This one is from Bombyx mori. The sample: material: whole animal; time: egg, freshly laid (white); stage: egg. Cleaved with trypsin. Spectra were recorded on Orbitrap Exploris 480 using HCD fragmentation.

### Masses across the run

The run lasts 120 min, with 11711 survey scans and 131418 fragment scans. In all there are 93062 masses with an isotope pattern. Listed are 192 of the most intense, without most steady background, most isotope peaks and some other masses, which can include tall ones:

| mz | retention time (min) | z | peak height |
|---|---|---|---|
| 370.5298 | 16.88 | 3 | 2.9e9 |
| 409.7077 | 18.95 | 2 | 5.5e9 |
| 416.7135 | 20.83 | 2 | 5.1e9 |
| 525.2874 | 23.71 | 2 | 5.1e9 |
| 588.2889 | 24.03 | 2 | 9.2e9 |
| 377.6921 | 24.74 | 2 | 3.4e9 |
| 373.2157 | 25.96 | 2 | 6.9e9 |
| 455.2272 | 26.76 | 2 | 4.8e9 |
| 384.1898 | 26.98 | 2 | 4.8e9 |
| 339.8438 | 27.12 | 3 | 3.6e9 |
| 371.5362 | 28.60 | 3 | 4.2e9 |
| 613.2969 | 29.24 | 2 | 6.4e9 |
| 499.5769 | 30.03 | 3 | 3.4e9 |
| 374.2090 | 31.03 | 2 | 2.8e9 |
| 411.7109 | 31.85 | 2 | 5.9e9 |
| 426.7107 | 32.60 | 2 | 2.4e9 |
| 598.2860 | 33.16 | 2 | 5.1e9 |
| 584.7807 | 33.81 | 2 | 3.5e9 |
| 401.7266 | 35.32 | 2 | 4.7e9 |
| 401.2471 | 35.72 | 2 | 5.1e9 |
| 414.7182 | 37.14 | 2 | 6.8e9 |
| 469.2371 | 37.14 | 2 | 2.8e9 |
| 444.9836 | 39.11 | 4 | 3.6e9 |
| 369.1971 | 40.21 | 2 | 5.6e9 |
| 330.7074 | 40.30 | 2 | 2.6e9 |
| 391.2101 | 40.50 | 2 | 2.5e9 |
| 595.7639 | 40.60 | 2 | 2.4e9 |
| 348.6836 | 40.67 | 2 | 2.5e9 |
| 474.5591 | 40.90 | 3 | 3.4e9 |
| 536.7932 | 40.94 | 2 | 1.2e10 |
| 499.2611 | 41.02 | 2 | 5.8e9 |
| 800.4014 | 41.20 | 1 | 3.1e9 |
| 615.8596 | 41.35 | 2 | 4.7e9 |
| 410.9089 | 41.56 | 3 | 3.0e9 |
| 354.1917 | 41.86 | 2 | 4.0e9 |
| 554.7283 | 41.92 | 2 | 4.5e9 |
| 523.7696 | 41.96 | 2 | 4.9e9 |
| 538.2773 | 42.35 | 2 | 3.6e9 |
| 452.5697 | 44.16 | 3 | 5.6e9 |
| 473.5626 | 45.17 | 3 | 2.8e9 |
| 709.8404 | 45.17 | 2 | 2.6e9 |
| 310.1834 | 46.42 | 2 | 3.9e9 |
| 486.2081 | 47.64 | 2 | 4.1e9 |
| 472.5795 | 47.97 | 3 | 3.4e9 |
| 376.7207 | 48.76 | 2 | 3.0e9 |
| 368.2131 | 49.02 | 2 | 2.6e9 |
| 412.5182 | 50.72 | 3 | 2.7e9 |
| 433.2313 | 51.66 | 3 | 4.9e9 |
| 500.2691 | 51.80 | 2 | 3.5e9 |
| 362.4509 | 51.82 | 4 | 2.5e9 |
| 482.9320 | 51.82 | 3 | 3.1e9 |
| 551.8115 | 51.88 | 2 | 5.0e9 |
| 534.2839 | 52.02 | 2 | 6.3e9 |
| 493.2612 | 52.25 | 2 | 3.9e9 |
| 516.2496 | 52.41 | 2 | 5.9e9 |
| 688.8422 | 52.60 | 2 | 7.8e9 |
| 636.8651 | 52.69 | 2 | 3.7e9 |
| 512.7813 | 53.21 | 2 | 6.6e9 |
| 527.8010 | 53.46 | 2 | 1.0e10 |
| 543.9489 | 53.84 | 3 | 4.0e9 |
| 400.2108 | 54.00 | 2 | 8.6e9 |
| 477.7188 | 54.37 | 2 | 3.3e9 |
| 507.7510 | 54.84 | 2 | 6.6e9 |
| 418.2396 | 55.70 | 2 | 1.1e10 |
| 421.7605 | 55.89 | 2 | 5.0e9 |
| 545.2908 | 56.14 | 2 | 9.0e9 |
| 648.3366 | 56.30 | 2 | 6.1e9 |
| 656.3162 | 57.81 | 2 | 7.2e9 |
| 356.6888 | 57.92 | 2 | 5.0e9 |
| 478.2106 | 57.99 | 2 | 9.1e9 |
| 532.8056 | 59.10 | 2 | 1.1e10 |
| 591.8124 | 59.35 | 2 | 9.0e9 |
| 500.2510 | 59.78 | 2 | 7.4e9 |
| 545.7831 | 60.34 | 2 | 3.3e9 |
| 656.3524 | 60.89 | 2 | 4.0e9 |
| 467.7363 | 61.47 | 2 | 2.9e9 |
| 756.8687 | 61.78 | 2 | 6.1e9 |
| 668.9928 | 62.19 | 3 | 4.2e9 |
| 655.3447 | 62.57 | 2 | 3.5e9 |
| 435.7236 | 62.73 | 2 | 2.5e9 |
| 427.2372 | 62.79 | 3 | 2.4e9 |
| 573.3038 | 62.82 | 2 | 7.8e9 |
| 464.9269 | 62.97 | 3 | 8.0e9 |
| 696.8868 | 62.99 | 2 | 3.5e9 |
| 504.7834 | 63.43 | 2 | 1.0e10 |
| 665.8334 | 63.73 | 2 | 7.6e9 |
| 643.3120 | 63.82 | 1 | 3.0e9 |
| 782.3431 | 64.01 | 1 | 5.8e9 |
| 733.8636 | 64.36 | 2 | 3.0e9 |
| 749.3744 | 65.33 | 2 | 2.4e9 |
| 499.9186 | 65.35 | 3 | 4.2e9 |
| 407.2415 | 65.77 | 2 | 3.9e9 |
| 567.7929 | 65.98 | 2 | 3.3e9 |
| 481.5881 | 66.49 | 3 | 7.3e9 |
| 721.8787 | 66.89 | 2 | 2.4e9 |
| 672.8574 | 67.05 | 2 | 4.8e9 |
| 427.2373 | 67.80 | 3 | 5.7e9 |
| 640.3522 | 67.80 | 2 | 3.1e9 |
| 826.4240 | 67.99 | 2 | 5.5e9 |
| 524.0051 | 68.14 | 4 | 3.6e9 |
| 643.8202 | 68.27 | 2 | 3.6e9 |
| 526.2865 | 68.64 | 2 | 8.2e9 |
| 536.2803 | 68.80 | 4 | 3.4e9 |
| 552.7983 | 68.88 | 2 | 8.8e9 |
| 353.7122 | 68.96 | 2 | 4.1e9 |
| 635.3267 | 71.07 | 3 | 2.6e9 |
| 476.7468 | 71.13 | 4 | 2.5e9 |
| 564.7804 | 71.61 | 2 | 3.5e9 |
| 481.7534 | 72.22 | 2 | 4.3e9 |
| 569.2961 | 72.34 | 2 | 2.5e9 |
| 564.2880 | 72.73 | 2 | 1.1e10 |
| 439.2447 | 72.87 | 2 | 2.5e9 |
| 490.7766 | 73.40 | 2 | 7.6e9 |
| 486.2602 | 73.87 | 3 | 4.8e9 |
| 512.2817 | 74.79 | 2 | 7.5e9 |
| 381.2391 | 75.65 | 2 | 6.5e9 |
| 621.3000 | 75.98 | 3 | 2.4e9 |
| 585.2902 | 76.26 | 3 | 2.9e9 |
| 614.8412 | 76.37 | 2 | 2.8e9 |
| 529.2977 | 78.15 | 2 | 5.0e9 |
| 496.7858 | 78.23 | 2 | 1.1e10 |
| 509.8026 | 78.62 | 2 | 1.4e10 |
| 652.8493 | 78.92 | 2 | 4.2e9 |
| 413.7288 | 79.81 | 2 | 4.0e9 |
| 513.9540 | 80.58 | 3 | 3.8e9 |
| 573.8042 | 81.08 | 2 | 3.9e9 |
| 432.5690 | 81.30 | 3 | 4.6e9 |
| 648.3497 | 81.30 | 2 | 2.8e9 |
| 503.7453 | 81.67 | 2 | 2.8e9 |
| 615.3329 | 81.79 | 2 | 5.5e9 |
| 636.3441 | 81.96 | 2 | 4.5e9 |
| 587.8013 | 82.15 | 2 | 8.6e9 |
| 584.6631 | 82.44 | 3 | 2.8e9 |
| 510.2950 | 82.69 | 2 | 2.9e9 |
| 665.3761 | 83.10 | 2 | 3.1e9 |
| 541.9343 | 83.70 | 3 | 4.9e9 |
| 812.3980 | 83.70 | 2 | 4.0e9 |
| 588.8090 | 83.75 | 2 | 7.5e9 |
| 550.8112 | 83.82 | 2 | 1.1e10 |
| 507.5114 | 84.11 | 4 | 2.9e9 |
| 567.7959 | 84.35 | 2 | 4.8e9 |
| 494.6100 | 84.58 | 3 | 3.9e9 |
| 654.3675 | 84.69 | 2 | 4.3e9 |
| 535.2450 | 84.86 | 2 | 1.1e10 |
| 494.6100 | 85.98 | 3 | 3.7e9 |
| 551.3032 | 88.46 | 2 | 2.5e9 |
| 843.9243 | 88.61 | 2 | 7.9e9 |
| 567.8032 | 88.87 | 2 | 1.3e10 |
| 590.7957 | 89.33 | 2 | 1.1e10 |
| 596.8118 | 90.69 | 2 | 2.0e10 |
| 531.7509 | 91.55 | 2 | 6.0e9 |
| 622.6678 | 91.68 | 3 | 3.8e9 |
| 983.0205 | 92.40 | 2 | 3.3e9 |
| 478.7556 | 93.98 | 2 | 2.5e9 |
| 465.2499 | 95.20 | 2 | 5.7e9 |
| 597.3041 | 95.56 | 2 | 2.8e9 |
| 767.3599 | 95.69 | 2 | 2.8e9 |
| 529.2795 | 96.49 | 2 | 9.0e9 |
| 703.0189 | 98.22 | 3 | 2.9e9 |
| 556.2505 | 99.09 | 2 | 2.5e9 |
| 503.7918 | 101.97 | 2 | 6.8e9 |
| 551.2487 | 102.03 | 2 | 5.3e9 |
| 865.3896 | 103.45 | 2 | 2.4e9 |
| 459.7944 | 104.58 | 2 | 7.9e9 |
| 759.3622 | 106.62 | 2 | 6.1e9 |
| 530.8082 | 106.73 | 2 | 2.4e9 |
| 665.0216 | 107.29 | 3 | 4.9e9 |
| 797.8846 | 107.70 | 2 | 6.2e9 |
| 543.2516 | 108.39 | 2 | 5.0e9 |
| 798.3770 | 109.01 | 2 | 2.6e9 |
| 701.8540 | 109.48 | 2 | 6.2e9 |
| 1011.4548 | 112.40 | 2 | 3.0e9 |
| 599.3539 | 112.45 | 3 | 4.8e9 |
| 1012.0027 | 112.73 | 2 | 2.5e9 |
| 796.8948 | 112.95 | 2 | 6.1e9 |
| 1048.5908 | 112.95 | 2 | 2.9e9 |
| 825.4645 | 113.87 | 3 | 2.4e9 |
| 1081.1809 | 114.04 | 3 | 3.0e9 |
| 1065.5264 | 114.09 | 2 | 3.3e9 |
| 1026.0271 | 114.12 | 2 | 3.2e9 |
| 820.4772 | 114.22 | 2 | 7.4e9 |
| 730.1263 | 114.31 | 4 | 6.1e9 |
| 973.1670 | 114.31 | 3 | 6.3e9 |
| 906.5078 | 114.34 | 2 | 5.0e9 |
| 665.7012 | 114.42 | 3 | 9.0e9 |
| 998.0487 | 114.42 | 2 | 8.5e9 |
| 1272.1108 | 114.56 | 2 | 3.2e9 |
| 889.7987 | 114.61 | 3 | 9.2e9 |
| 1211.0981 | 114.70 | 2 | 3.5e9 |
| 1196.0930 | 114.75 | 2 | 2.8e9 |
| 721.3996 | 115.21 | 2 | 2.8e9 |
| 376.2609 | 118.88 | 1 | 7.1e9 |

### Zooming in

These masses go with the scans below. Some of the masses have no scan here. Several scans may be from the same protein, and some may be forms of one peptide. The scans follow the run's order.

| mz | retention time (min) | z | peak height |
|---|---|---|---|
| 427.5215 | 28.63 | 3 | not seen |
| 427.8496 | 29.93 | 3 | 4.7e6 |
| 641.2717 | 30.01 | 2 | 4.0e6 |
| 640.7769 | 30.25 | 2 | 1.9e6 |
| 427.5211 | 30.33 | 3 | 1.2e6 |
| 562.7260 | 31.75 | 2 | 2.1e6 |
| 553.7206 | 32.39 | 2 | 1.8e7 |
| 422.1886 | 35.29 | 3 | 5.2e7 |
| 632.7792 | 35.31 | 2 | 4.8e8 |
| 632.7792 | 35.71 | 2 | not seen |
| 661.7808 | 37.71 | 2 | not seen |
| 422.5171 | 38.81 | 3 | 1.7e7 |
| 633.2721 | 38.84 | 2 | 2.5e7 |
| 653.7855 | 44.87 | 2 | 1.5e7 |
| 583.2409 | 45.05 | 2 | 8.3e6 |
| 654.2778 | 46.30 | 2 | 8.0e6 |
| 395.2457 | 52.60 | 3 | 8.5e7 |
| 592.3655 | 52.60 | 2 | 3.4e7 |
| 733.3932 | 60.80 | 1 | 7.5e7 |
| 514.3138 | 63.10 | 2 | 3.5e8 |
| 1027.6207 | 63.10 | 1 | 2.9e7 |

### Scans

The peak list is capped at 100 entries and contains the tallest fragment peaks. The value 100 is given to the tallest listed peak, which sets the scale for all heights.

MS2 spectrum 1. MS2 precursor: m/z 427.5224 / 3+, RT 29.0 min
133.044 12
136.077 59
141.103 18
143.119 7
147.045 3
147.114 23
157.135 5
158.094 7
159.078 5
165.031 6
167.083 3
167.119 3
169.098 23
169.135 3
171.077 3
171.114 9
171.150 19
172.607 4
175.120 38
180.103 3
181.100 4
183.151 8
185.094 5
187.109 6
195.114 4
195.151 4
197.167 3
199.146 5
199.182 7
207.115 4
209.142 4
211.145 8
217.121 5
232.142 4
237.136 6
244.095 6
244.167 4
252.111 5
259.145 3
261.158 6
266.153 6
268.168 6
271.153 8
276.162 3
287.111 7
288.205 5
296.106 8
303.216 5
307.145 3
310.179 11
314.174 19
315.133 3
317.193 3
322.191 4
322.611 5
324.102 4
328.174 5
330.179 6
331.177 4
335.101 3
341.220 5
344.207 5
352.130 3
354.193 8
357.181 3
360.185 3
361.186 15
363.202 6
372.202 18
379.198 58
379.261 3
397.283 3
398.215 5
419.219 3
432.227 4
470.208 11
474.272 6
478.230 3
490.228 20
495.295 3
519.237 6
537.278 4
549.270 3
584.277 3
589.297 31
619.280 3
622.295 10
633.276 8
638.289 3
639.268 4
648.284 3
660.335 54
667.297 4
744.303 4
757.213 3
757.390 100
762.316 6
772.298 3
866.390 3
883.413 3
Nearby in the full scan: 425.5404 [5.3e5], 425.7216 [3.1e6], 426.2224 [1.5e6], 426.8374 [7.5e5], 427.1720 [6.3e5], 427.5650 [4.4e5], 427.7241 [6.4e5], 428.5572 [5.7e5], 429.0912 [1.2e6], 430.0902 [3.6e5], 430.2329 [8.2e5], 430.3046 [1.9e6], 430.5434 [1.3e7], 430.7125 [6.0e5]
Sequence: RNTM(ox)EYC(cam)YK
Probability: 99%
Fragment matches: imm(Y) 136.077; y1 147.114; b3 372.202; imm(C(cam)) 133.044; y3 470.208; y2 310.179; y4 633.276; b2 271.153; b3-18 354.193; b4 519.237; y5 762.316; a3 344.207; y5-18 744.303; b5 648.284

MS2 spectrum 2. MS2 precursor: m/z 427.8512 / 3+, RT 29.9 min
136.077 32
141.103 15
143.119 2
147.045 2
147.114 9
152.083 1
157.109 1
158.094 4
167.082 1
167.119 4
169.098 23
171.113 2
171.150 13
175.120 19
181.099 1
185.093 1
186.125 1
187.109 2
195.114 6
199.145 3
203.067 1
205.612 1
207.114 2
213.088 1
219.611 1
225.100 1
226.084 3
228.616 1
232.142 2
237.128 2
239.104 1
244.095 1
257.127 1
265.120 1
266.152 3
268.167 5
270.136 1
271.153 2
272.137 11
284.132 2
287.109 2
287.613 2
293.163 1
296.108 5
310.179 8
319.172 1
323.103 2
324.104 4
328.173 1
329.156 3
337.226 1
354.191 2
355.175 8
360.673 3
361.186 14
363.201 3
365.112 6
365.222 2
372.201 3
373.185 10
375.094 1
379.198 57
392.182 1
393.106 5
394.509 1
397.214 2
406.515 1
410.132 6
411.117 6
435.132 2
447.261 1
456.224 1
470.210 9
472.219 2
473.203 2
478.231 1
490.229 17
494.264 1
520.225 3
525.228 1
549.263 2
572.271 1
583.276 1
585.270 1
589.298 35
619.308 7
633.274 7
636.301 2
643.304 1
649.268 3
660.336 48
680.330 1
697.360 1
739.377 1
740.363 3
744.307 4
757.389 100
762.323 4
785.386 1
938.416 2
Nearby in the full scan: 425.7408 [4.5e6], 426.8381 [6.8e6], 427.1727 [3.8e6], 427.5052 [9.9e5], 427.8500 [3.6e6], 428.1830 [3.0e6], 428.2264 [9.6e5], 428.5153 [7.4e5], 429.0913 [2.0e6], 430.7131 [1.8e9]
Against scan 1, this peptide measures about 0.99 Da heavier. Shared peaks include scan 1's y1, y2, y3, y4 and y5. Shifted by that mass: that scan's b2 to 272.137, b3 to 373.185, b4 to 520.225, b5 to 649.268.
Sequence: RN(deam)TM(ox)EYC(cam)YK
Probability: 90%
Fragment matches: imm(Y) 136.077; b2 272.137; b3 373.185; y3 470.210; y1 147.114; b3-18 355.175; y2 310.179; y4 633.274; y5-18 744.307; y5 762.323; b4 520.225; b5 649.268; b4-64 456.224; b5-64 585.270; precursor-64^3+ 406.515

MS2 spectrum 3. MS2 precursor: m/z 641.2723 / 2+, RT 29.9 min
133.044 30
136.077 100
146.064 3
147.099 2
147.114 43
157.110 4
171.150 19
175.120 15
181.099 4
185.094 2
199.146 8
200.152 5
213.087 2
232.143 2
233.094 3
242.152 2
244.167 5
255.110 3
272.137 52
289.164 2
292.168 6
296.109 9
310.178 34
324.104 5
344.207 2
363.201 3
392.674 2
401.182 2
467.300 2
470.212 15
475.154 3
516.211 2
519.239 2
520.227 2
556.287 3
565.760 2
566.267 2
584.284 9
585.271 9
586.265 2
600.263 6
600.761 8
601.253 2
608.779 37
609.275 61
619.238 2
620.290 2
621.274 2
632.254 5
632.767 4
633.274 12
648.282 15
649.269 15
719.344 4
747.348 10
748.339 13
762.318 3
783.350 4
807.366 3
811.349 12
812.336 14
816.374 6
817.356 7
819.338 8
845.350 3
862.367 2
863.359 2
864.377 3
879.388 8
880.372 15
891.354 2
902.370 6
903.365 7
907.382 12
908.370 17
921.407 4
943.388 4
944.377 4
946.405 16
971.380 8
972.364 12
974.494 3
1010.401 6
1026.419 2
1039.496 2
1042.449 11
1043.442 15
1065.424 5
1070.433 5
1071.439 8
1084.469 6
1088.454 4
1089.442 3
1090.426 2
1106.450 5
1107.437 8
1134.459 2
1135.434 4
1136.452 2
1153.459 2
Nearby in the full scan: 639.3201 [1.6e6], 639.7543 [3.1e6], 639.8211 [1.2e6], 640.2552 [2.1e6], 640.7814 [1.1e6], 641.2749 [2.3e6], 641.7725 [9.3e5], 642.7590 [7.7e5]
Same neutral mass as scan 2, at another charge and at about the same time. Shared peaks include scan 2's b2, b4, b5, y1, y2, y3, y4 and y5.
Sequence: RN(deam)TM(ox)EYC(cam)YK
Probability: 99%
Fragment matches: imm(Y) 136.077; precursor-64^2+ 609.275; b2 272.137; y1 147.114; y2 310.178; imm(C(cam)) 133.044; b7-64 908.370; y7-64 946.405; y3 470.212; b5 649.269; b6 812.336; b7 972.364; y4 633.274; b5-64 585.271; y8-18 1107.437; y7 1010.401; y2-18 292.168; b8 1135.434; precursor-17^2+ 632.767; b2-17 255.110; y5 762.318; a5 621.274; b4 520.227; y6-18 891.354

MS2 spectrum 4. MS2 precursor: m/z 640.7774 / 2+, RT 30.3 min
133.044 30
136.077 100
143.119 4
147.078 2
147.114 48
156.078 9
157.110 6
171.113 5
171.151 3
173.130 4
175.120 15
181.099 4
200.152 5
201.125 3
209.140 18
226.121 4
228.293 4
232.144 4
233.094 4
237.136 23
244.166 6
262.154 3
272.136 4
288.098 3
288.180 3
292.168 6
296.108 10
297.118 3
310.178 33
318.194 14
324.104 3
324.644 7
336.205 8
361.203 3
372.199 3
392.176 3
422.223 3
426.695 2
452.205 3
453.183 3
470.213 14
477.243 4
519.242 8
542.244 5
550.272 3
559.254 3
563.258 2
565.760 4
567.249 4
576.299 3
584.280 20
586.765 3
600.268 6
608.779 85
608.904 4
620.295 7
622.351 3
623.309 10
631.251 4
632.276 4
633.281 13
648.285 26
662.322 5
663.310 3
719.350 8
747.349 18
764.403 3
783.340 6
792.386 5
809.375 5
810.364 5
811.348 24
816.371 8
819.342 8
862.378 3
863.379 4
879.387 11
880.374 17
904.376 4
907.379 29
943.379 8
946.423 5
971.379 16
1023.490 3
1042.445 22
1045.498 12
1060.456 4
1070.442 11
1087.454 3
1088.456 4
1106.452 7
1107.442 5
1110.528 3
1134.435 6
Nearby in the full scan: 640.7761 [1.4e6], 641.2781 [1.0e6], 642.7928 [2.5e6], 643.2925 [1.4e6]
Same neutral mass as scan 1, in a different charge state. The peaks in common include that scan's b3, b4, b5, y1, y2, y3 and y4.
Sequence: RNTM(ox)EYC(cam)YK
Probability: 99%
Fragment matches: imm(Y) 136.077; precursor-64^2+ 608.779; y1 147.114; y2 310.178; imm(C(cam)) 133.044; b7-64 907.379; b5 648.285; b6 811.348; b5-64 584.280; b6-64 747.349; b7 971.379; y3 470.213; y4 633.281; b8-64 1070.442; a7 943.379; b4 519.242; y8-18 1106.452; b5^2+ 324.644; y2-18 292.168; b8 1134.435; y8-17 1107.442; precursor-17^2+ 632.276; y8-64 1060.456; b5-17 631.251; b3 372.199; y3-17 453.183

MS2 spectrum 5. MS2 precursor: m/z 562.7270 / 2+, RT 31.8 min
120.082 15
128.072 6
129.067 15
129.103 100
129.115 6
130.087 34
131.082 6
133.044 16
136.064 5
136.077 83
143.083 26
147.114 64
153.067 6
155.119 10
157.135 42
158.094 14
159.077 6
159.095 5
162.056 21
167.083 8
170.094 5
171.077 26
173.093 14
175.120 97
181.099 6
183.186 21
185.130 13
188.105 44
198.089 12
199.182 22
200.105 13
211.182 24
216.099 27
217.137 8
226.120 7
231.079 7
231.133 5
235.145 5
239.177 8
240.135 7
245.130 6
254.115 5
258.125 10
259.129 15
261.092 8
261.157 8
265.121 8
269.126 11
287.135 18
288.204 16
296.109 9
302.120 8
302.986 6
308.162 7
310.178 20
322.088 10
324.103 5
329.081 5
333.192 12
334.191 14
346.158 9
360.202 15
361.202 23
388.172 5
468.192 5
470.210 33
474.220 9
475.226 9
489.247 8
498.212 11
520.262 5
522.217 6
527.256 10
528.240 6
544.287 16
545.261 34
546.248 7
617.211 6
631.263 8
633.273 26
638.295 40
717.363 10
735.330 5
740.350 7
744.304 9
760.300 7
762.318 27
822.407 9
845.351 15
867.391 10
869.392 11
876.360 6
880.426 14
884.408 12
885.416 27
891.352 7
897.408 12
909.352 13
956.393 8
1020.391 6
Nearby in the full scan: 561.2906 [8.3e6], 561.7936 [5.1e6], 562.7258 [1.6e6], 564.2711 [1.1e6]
Against scan 4, this peptide measures about 156.10 Da lighter. The peaks in common include that scan's y1, y2, y3 and y4. Moved by the same mass: that scan's b3 to 216.099 (b2 here).
Sequence: NTM(ox)EYC(cam)YK
Probability: 99%
Fragment matches: y1-18 129.103; imm(Y) 136.077; y1 147.114; a2 188.105; y1-17 130.087; y3 470.210; b2 216.099; y5 762.318; y4 633.273; y2 310.178; imm(C(cam)) 133.044; y6-64 845.351; y6 909.352; b2-18 198.089; y5-18 744.304

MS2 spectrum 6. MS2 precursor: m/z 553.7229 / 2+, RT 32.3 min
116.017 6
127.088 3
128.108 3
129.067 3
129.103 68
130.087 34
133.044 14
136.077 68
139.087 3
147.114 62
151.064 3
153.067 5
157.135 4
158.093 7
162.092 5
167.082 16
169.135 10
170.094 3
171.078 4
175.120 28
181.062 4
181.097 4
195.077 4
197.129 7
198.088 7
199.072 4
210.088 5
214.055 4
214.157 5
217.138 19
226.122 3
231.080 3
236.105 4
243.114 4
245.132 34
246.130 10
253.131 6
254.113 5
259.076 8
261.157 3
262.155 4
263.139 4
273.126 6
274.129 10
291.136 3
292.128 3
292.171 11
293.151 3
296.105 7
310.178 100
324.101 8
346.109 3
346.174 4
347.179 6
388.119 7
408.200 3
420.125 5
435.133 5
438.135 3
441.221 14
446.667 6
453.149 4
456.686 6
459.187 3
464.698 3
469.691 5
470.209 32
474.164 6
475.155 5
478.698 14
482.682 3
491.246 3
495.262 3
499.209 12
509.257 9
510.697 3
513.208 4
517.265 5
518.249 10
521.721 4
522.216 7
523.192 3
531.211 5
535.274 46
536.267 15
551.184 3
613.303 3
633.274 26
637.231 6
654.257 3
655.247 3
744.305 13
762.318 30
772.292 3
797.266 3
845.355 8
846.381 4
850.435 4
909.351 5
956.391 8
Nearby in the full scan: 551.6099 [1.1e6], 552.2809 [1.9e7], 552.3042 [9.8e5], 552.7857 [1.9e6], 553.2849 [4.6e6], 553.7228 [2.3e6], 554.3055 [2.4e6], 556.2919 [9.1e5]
Relative to scan 5, this peptide measures about 18.01 Da lighter. Shared peaks include that scan's y1, y2, y3, y4, y5 and y6. Moved by the same mass: scan 5's b2 to 198.088.
Sequence: NT(-h2o)M(ox)EYC(cam)YK
Probability: 85%
Fragment matches: y2 310.178; imm(Y) 136.077; y1-18 129.103; y1 147.114; y1-17 130.087; y3 470.209; y5 762.318; y4 633.274; imm(C(cam)) 133.044; y5-18 744.305; y6-64 845.355; b2 198.088; y6-17^2+ 446.667; b4 474.164; b5 637.231; int(EYC(cam)-18) 435.133; y6 909.351; int(EYC(cam)) 453.149; precursor-64^2+ 521.721; b2-17 181.062; int(T(-h2o)M(ox)EY) 523.192; a2 170.094; y2-17 293.151; b6 797.266

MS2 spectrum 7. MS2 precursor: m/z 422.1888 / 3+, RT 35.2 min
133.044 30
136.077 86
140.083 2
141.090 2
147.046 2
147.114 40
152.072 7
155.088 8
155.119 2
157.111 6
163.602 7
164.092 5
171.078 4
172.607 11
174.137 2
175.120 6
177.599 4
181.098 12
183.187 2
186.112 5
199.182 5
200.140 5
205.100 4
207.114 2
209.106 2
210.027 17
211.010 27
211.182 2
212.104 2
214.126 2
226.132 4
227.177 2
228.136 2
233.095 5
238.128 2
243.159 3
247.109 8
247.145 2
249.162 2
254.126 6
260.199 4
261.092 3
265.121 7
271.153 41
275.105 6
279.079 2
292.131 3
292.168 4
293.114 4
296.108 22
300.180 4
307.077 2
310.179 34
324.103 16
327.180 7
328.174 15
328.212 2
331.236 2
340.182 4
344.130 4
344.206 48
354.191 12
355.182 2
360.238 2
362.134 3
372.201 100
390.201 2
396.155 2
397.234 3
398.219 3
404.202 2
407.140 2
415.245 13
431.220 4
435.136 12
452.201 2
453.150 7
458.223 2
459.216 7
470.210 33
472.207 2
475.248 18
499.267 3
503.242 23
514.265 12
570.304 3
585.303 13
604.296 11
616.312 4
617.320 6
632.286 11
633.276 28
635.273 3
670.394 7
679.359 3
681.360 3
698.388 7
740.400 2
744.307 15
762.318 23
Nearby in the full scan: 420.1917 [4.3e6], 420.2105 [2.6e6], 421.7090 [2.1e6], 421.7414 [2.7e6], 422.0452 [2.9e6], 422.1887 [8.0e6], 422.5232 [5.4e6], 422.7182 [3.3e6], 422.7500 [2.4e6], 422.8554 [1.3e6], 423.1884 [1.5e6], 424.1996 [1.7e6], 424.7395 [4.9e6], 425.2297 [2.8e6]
Compared with scan 4, the neutral mass is about 16.00 Da lighter. The peaks in common include scan 4's b3, y1, y2, y3 and y4. Shifted by that mass: that scan's b4 to 503.242, b5 to 632.286.
Sequence: RNTMEYC(cam)YK
Probability: 99%
Fragment matches: b3 372.201; imm(Y) 136.077; a3 344.206; b2 271.153; y1 147.114; y2 310.179; y3 470.210; imm(C(cam)) 133.044; y4 633.276; b4 503.242; y5 762.318; int(YC(cam)-28) 296.108; a4 475.248; int(YC(cam)) 324.103; y5-18 744.307; b3-18 354.191; int(EYC(cam)-18) 435.136; b5 632.286; int(EY-28) 265.121; int(EYC(cam)) 453.150; b2-17 254.126; int(EY-18) 275.105; y2-18 292.168; int(EY) 293.114; b3-18^2+ 177.599; a2 243.159; int(ME) 261.092; y3-18 452.201

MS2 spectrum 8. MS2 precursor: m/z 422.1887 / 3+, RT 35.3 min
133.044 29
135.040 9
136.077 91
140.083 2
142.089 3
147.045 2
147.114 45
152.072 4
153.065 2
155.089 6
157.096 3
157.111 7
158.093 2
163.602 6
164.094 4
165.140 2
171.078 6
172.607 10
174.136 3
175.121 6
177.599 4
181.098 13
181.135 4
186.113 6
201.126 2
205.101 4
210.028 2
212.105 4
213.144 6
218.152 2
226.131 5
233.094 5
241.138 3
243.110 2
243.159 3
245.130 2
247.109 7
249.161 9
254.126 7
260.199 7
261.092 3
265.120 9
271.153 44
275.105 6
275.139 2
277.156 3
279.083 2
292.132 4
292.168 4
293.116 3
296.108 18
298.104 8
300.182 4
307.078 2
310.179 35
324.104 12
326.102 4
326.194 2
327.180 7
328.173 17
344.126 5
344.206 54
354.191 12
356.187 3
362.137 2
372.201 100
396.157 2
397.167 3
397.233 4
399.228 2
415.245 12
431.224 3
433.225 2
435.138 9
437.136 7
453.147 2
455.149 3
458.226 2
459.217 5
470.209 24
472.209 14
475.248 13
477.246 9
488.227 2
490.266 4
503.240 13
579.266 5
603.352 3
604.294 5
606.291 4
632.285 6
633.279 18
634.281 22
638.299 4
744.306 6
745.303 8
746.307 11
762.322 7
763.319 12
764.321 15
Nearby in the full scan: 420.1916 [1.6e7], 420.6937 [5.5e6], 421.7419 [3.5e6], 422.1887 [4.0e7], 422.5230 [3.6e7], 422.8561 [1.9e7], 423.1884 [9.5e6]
Same precursor as scan 7 and at about the same time. The peaks in common include scan 7's b3, b4, b5, y1, y2, y3, y4 and y5.
Sequence: RNTMEYC(cam)YK
Probability: 99%
Fragment matches: b3 372.201; b2^2+ 136.077; a3 344.206; y1 147.114; b2 271.153; y2 310.179; imm(C(cam)) 133.044; y3 470.209; y4 633.279; int(YC(cam)-28) 296.108; b4 503.240; a4 475.248; int(YC(cam)) 324.104; b3-18 354.191; int(EY-28) 265.120; int(EYC(cam)-18) 435.138; y5-17 745.303; b2-17 254.126; y5 762.322; int(EY-18) 275.105; b5 632.285; y5-18 744.306; a5 604.294; y2-18 292.168; b3-18^2+ 177.599; int(EY) 293.116; a2 243.159; int(ME) 261.092; int(EYC(cam)) 453.147

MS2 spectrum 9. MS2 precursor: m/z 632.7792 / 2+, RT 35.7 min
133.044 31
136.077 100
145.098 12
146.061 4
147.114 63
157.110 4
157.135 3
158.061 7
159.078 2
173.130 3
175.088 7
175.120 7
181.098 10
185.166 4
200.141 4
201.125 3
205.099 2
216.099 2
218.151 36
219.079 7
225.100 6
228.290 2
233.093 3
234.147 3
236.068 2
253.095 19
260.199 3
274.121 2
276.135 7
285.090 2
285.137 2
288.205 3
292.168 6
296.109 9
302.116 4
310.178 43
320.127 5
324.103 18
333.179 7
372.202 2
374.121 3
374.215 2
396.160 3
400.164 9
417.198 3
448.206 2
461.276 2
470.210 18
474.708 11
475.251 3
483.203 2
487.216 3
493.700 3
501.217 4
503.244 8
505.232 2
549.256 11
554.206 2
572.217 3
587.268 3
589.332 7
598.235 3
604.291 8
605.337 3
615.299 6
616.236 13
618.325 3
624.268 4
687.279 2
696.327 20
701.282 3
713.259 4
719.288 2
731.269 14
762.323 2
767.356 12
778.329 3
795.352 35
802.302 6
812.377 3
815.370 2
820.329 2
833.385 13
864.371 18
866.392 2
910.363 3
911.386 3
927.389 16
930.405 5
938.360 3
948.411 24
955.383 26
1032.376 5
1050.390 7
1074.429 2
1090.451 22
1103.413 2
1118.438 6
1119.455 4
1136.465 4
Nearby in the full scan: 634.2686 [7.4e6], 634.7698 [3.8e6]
The same neutral mass as scan 8, in a different charge state and at about the same time. Recurring here: scan 8's b3, b4, y1, y2, y3 and y5.
Sequence: RNTMEYC(cam)YK
Probability: 99%
Fragment matches: imm(Y) 136.077; y1 147.114; y2 310.178; b6 795.352; imm(C(cam)) 133.044; b7 955.383; a8 1090.451; y3 470.210; a7 927.389; a6 767.356; b4 503.244; b8 1118.438; y2-18 292.168; precursor-17^2+ 624.268; b7-17 938.360; b6-17 778.329; a4 475.251; y5 762.323; b3 372.202

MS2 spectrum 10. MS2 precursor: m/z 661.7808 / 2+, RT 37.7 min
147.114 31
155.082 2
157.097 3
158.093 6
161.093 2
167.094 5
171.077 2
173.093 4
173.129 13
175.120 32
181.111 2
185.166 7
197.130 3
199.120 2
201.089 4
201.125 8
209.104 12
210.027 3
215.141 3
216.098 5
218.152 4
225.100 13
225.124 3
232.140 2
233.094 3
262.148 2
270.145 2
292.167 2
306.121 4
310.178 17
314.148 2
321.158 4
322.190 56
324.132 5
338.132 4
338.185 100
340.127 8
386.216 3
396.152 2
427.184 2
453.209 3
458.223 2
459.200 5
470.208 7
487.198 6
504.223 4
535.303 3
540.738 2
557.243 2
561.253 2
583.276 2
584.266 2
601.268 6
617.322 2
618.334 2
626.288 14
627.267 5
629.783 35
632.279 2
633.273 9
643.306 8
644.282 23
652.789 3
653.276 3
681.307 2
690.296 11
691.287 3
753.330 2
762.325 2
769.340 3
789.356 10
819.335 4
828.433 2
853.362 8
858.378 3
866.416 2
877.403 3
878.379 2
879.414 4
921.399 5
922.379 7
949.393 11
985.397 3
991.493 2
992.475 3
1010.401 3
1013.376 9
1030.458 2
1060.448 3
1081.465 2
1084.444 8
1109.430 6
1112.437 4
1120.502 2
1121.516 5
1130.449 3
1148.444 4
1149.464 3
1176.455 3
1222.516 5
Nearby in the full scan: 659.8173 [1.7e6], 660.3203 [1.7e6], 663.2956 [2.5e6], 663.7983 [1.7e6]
Against scan 1, this peptide measures about 42.00 Da heavier. The peaks in common include scan 1's y1, y2, y3, y4 and y5. Shifted by that mass: scan 1's b5 to 690.296.
Sequence: (ac)-RNTM(ox)EYC(cam)YK
Probability: 75%
Fragment matches: precursor-64^2+ 629.783; y1 147.114; y2 310.178; b5 690.296; b7-64 949.393; b6-64 789.356; y4 633.273; b7 1013.376; b6 853.362; y3 470.208; a7 985.397; precursor-18^2+ 652.789; precursor-17^2+ 653.276; b8 1176.455; y8-64 1060.448; y7 1010.401; a3 386.216; b4 561.253; y5 762.325; b6^2+ 427.184; y2-18 292.167; b1 199.120

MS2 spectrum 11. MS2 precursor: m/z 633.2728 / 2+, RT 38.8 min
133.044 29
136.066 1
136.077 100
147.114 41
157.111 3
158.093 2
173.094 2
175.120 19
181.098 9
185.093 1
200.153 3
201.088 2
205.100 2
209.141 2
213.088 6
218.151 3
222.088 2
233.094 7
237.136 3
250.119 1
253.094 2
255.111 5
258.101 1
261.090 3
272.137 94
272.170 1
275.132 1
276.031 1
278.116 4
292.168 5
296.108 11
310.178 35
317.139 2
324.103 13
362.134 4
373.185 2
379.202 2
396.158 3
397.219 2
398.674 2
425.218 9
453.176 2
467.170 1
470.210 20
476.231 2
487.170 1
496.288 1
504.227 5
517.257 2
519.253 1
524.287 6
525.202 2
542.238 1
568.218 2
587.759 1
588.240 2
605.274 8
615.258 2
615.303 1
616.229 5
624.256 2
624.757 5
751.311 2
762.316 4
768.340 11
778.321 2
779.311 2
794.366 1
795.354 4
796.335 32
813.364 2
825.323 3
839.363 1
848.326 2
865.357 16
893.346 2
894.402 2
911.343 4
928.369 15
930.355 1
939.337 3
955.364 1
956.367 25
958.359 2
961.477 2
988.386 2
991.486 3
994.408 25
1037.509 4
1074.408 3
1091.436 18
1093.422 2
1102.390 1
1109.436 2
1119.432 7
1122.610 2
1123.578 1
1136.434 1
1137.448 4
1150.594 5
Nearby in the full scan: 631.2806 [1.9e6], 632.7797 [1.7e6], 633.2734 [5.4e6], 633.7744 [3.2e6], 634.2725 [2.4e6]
Against scan 7, this peptide measures about 0.99 Da heavier. Shared peaks include that scan's y1, y2, y3 and y5. Moved by the same mass: that scan's b2 to 272.137, b3 to 373.185, b4 to 504.227.
Sequence: RN(deam)TMEYC(cam)YK
Probability: 99%
Fragment matches: imm(Y) 136.077; b2 272.137; y1 147.114; y2 310.178; b6 796.335; imm(C(cam)) 133.044; b7 956.367; y7 994.408; y3 470.210; a8 1091.436; a7 928.369; int(YC(cam)) 324.103; int(YC(cam)-28) 296.108; a6 768.340; b8 1119.432; y2-18 292.168; b4 504.227; precursor-17^2+ 624.757; b2-17 255.111; y5 762.316; b7-17 939.337; int(ME) 261.090; b6-17 779.311; b3 373.185; int(TMEY) 525.202; y8 1109.436; b6^2+ 398.674; a4 476.231; b6-18 778.321; b5^2+ 317.139; b5-18 615.258; int(YC(cam)Y) 487.170

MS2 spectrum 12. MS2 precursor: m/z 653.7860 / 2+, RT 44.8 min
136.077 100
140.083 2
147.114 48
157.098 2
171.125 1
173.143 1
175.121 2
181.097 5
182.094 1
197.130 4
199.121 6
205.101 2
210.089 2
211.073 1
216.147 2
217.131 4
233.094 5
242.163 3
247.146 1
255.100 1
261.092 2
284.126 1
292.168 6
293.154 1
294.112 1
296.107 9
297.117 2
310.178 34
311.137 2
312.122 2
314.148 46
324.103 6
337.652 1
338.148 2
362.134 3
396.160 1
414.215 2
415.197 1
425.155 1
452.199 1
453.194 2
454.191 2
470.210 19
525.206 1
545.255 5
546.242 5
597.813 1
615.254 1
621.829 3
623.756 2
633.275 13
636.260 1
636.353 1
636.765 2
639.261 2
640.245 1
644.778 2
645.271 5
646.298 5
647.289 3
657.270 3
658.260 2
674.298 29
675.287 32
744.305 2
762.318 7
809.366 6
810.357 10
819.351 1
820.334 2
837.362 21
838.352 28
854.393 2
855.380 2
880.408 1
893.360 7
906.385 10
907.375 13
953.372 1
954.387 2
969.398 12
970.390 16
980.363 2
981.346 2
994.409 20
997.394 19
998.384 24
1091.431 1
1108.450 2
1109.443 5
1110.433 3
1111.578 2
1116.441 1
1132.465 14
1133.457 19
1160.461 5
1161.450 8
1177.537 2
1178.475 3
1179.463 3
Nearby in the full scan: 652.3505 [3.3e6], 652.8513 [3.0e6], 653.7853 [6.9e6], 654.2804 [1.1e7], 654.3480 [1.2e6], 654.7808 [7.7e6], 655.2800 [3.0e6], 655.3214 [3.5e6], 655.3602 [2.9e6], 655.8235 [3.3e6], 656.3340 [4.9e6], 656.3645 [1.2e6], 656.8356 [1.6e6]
Relative to scan 7, the neutral mass is about 42.01 Da heavier. The peaks in common include that scan's y1, y2, y3, y4 and y5. Moved by the same mass: scan 7's b3 to 414.215, b4 to 545.255, b5 to 674.298.
Sequence: (ac)-RNTMEYC(cam)YK
Probability: 90%
Fragment matches: imm(Y) 136.077; y1 147.114; y2 310.178; b5 674.298; b6 837.362; y7 994.409; b7 997.394; y3 470.210; a8 1132.465; y4 633.275; a7 969.398; int(YC(cam)-28) 296.107; y5 762.318; y6 893.360; a6 809.366; b1 199.121; int(YC(cam)) 324.103; y2-18 292.168; b8 1160.461; b4 545.255; a5 646.298; precursor-17^2+ 645.271; b5-17 657.270; y8 1108.450; b6-17 820.334; b3 414.215; y5-18 744.305; int(ME) 261.092; b7-17 980.363; precursor-18^2+ 644.778; int(TMEY) 525.206; y8-17 1091.431; y3-18 452.199; a1 171.125; y2-17 293.154; b6-18 819.351; b5^2+ 337.652

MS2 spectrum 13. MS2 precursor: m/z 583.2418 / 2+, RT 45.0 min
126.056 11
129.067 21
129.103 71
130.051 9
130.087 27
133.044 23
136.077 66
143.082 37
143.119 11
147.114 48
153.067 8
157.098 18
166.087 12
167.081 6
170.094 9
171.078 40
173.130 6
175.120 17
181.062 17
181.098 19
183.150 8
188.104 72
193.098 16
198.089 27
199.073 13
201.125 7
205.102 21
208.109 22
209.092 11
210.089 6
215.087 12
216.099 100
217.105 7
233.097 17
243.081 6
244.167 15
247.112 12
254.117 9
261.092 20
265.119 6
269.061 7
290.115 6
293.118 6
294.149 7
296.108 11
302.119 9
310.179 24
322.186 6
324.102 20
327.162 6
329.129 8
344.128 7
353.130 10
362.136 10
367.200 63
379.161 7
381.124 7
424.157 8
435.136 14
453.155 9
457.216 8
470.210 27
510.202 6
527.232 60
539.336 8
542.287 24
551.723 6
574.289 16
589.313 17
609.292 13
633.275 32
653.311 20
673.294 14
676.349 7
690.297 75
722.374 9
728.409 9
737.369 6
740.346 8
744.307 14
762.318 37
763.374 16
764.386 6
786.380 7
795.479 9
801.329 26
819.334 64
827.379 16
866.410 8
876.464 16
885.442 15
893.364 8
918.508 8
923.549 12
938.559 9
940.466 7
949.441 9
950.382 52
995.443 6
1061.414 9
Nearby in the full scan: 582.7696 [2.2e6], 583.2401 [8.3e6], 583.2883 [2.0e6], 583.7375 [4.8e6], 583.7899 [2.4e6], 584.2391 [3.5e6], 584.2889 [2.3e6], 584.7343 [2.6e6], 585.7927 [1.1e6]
Sequence: NTME(cam)YC(cam)YK
Probability: 50%
Also possible: NTM(cam)EYC(cam)YK, 10%
Fragment matches under the best match: b2 216.099; a2 188.104; y1-18 129.103; imm(Y) 136.077; y5 819.334; y6 950.382; y1 147.114; y4 633.275; y1-17 130.087; y3 470.210; b2-18 198.089; y5-18 801.329; y2 310.179; imm(C(cam)) 133.044; b2-17 199.073; b3-18 329.129; b2 M+1 217.105

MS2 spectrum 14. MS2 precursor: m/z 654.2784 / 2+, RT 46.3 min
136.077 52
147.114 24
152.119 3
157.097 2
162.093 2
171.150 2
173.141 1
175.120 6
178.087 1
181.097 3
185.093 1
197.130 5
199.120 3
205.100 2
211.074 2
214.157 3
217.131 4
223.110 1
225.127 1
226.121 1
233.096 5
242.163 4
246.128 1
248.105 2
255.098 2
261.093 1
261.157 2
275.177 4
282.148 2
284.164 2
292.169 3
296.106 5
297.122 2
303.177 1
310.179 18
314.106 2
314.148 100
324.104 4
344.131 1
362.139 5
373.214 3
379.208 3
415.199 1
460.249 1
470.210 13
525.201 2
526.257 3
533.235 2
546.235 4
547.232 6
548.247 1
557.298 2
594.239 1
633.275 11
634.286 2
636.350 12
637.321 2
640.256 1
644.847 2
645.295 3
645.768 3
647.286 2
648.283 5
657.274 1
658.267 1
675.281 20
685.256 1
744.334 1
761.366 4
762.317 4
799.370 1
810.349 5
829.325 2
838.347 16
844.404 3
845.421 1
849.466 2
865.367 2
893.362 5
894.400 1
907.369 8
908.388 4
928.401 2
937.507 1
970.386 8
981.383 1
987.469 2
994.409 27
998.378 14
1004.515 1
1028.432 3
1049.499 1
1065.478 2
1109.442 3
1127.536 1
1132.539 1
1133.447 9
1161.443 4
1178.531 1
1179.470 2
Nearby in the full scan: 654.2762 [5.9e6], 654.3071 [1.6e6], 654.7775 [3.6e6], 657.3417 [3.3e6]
Relative to scan 7, this peptide measures about 43.00 Da heavier. The peaks in common include that scan's y1, y2, y3, y4 and y5. Shifted by that mass: scan 7's b3 to 415.199, b4 to 546.235, b5 to 675.281.
Sequence: (carb)-RNTMEYC(cam)YK
Probability: 70%
Fragment matches: imm(Y) 136.077; y7 994.409; y1 147.114; b5 675.281; y2 310.179; b6 838.347; b7 998.378; y3 470.210; y4 633.275; a7 970.386; int(YC(cam)-28) 296.106; y6 893.362; int(TME) 362.139; int(TM) 233.096; y5 762.317; b8 1161.443; int(YC(cam)) 324.104; b4 546.235; precursor-17^2+ 645.768; y2-18 292.169; int(TM-28) 205.100; int(TMEY) 525.201; b5-17 658.267; b3 415.199; b5-18 657.274; int(TME-18) 344.131; int(ME) 261.093

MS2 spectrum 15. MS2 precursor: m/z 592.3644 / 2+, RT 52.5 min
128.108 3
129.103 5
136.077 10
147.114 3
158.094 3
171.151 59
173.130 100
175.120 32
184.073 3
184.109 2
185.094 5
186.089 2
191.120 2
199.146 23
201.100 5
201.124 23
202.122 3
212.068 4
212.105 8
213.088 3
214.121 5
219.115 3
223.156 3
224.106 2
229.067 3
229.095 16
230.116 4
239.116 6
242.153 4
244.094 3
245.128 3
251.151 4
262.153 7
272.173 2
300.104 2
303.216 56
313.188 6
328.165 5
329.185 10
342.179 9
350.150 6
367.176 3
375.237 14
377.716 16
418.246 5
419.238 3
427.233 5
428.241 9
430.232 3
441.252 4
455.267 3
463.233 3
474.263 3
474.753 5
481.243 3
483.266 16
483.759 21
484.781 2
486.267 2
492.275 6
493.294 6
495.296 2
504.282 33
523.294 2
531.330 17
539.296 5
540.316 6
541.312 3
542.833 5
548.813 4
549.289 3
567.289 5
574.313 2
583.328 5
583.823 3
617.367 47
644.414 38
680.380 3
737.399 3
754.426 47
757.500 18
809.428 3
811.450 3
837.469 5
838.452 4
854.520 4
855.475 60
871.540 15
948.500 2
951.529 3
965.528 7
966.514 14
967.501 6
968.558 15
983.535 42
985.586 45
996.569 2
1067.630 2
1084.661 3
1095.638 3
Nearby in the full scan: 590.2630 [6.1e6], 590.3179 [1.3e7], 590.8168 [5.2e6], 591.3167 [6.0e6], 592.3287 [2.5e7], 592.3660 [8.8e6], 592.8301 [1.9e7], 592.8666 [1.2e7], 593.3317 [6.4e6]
Sequence: VVNNLIIDKR
Probability: 99%
Fragment matches: a2 171.151; y2 303.216; y8 985.586; y5 644.414; y1 175.120; b2 199.146; y6 757.500; y4 531.330; y8-17 968.558; y7 871.540; int(NNL) 342.179; b3 313.188; b5 540.316; y8^2+ 493.294; b4 427.233; y3 418.246; y9^2+ 542.833; int(VNN) 328.165; int(VNNL) 441.252; y7-17 854.520; y9 1084.661; int(NNLI) 455.267; y1-17 158.094; y8-17^2+ 484.781; b5-17 523.294; y9-17 1067.630

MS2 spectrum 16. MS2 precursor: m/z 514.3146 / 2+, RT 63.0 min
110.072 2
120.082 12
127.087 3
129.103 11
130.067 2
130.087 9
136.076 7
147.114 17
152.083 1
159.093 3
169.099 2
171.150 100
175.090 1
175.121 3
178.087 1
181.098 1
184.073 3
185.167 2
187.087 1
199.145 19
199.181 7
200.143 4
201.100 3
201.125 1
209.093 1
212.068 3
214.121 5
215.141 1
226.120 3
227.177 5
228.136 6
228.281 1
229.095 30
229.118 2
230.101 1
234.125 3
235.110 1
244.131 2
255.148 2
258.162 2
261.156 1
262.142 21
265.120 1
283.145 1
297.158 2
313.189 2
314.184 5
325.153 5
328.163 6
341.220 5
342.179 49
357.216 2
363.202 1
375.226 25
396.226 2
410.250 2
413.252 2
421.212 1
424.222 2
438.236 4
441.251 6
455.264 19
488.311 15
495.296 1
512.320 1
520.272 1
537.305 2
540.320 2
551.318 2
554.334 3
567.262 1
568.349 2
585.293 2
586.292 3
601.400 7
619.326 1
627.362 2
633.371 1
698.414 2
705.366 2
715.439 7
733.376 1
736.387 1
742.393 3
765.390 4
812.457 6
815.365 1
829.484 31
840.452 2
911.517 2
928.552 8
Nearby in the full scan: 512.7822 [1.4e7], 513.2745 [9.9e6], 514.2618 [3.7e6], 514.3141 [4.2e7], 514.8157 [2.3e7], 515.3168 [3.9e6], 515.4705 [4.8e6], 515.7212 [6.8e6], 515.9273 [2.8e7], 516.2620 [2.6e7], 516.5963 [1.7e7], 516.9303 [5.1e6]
Against scan 15, this peptide measures about 156.10 Da lighter. The peaks in common include scan 15's b2, b3 and b5. Moved by the same mass: scan 15's y2 to 147.114 (y1 here), y3 to 262.142 (y2 here), y4 to 375.226 (y3 here), y5 to 488.311 (y4 here), y6 to 601.400 (y5 here).
Sequence: VVNNLIIDK
Probability: 99%
Fragment matches: a2 171.150; int(NNL) 342.179; y7 829.484; int(NN) 229.095; y3 375.226; y2 262.142; b2 199.145; int(NNLI) 455.264; y1 147.114; y4 488.311; y1-18 129.103; y1-17 130.087; y8 928.552; y6 715.439; int(LI-28) 199.181; y5 601.400; int(NL) 228.136; int(VNNL) 441.251; int(VNN) 328.163; y7-17 812.457; int(NLI) 341.220; int(VN) 214.121; int(LI) 227.177; int(NL-28) 200.143; int(NN-28) 201.100; y2-18 244.131; b5 540.320; b3 313.189; int(ID) 229.118; y8-17 911.517; y3-18 357.216; y6-17 698.414; int(ID-28) 201.125; a5 512.320

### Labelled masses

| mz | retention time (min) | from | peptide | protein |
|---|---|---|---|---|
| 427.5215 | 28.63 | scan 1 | RNTM(ox)EYC(cam)YK | Low molecular mass lipoprotein PBMHP-12 (P09335) (or a close relative) |
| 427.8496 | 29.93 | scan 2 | RN(deam)TM(ox)EYC(cam)YK | Low molecular mass lipoprotein PBMHP-12 (P09335) (or a close relative) |
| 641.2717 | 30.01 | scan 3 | RN(deam)TM(ox)EYC(cam)YK | Low molecular mass lipoprotein PBMHP-12 (P09335) (or a close relative) |
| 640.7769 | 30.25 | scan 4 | RNTM(ox)EYC(cam)YK | Low molecular mass lipoprotein PBMHP-12 (P09335) (or a close relative) |
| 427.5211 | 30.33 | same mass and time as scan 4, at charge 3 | RNTM(ox)EYC(cam)YK | Low molecular mass lipoprotein PBMHP-12 (P09335) (or a close relative) |
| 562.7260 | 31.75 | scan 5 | NTM(ox)EYC(cam)YK | Low molecular mass lipoprotein PBMHP-12 (P09335) (or a close relative) |
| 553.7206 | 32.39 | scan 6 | NT(-h2o)M(ox)EYC(cam)YK | Low molecular mass lipoprotein PBMHP-12 (P09335) (or a close relative) |
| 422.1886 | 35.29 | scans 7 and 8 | RNTMEYC(cam)YK | Low molecular mass lipoprotein PBMHP-12 (P09335) (or a close relative) |
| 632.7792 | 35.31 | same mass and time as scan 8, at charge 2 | RNTMEYC(cam)YK | Low molecular mass lipoprotein PBMHP-12 (P09335) (or a close relative) |
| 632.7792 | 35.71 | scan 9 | RNTMEYC(cam)YK | Low molecular mass lipoprotein PBMHP-12 (P09335) (or a close relative) |
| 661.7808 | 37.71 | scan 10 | (ac)-RNTM(ox)EYC(cam)YK (uncertain) | Low molecular mass lipoprotein PBMHP-12 (P09335) (or a close relative), if the peptide is right |
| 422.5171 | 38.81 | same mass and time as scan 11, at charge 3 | RN(deam)TMEYC(cam)YK | Low molecular mass lipoprotein PBMHP-12 (P09335) (or a close relative) |
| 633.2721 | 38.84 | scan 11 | RN(deam)TMEYC(cam)YK | Low molecular mass lipoprotein PBMHP-12 (P09335) (or a close relative) |
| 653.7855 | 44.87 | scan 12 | (ac)-RNTMEYC(cam)YK | Low molecular mass lipoprotein PBMHP-12 (P09335) (or a close relative) |
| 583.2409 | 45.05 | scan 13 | NTME(cam)YC(cam)YK (only a guess) | Low molecular mass lipoprotein PBMHP-12 (P09335) (or a close relative), if the peptide is right |
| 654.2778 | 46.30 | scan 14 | (carb)-RNTMEYC(cam)YK (uncertain) | Low molecular mass lipoprotein PBMHP-12 (P09335) (or a close relative), if the peptide is right |
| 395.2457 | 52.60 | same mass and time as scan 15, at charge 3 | VVNNLIIDKR | Low molecular mass lipoprotein PBMHP-12 (P09335) |
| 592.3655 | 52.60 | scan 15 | VVNNLIIDKR | Low molecular mass lipoprotein PBMHP-12 (P09335) |
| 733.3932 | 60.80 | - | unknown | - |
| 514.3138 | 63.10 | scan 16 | VVNNLIIDK | Low molecular mass lipoprotein PBMHP-12 (P09335) (or a close relative) |
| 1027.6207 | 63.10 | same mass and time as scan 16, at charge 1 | VVNNLIIDK | Low molecular mass lipoprotein PBMHP-12 (P09335) (or a close relative) |

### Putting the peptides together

- Scans 1, 2, 3, 4, 5, 6, 7, 8, 9, 11, 12, 15 and 16: 4 peptides of Low molecular mass lipoprotein PBMHP-12 (P09335). These scans cover residues 68-86 of its 264 residues. 3 of the peptides could also come from a close relative. Scans 10, 13 and 14 may belong here too.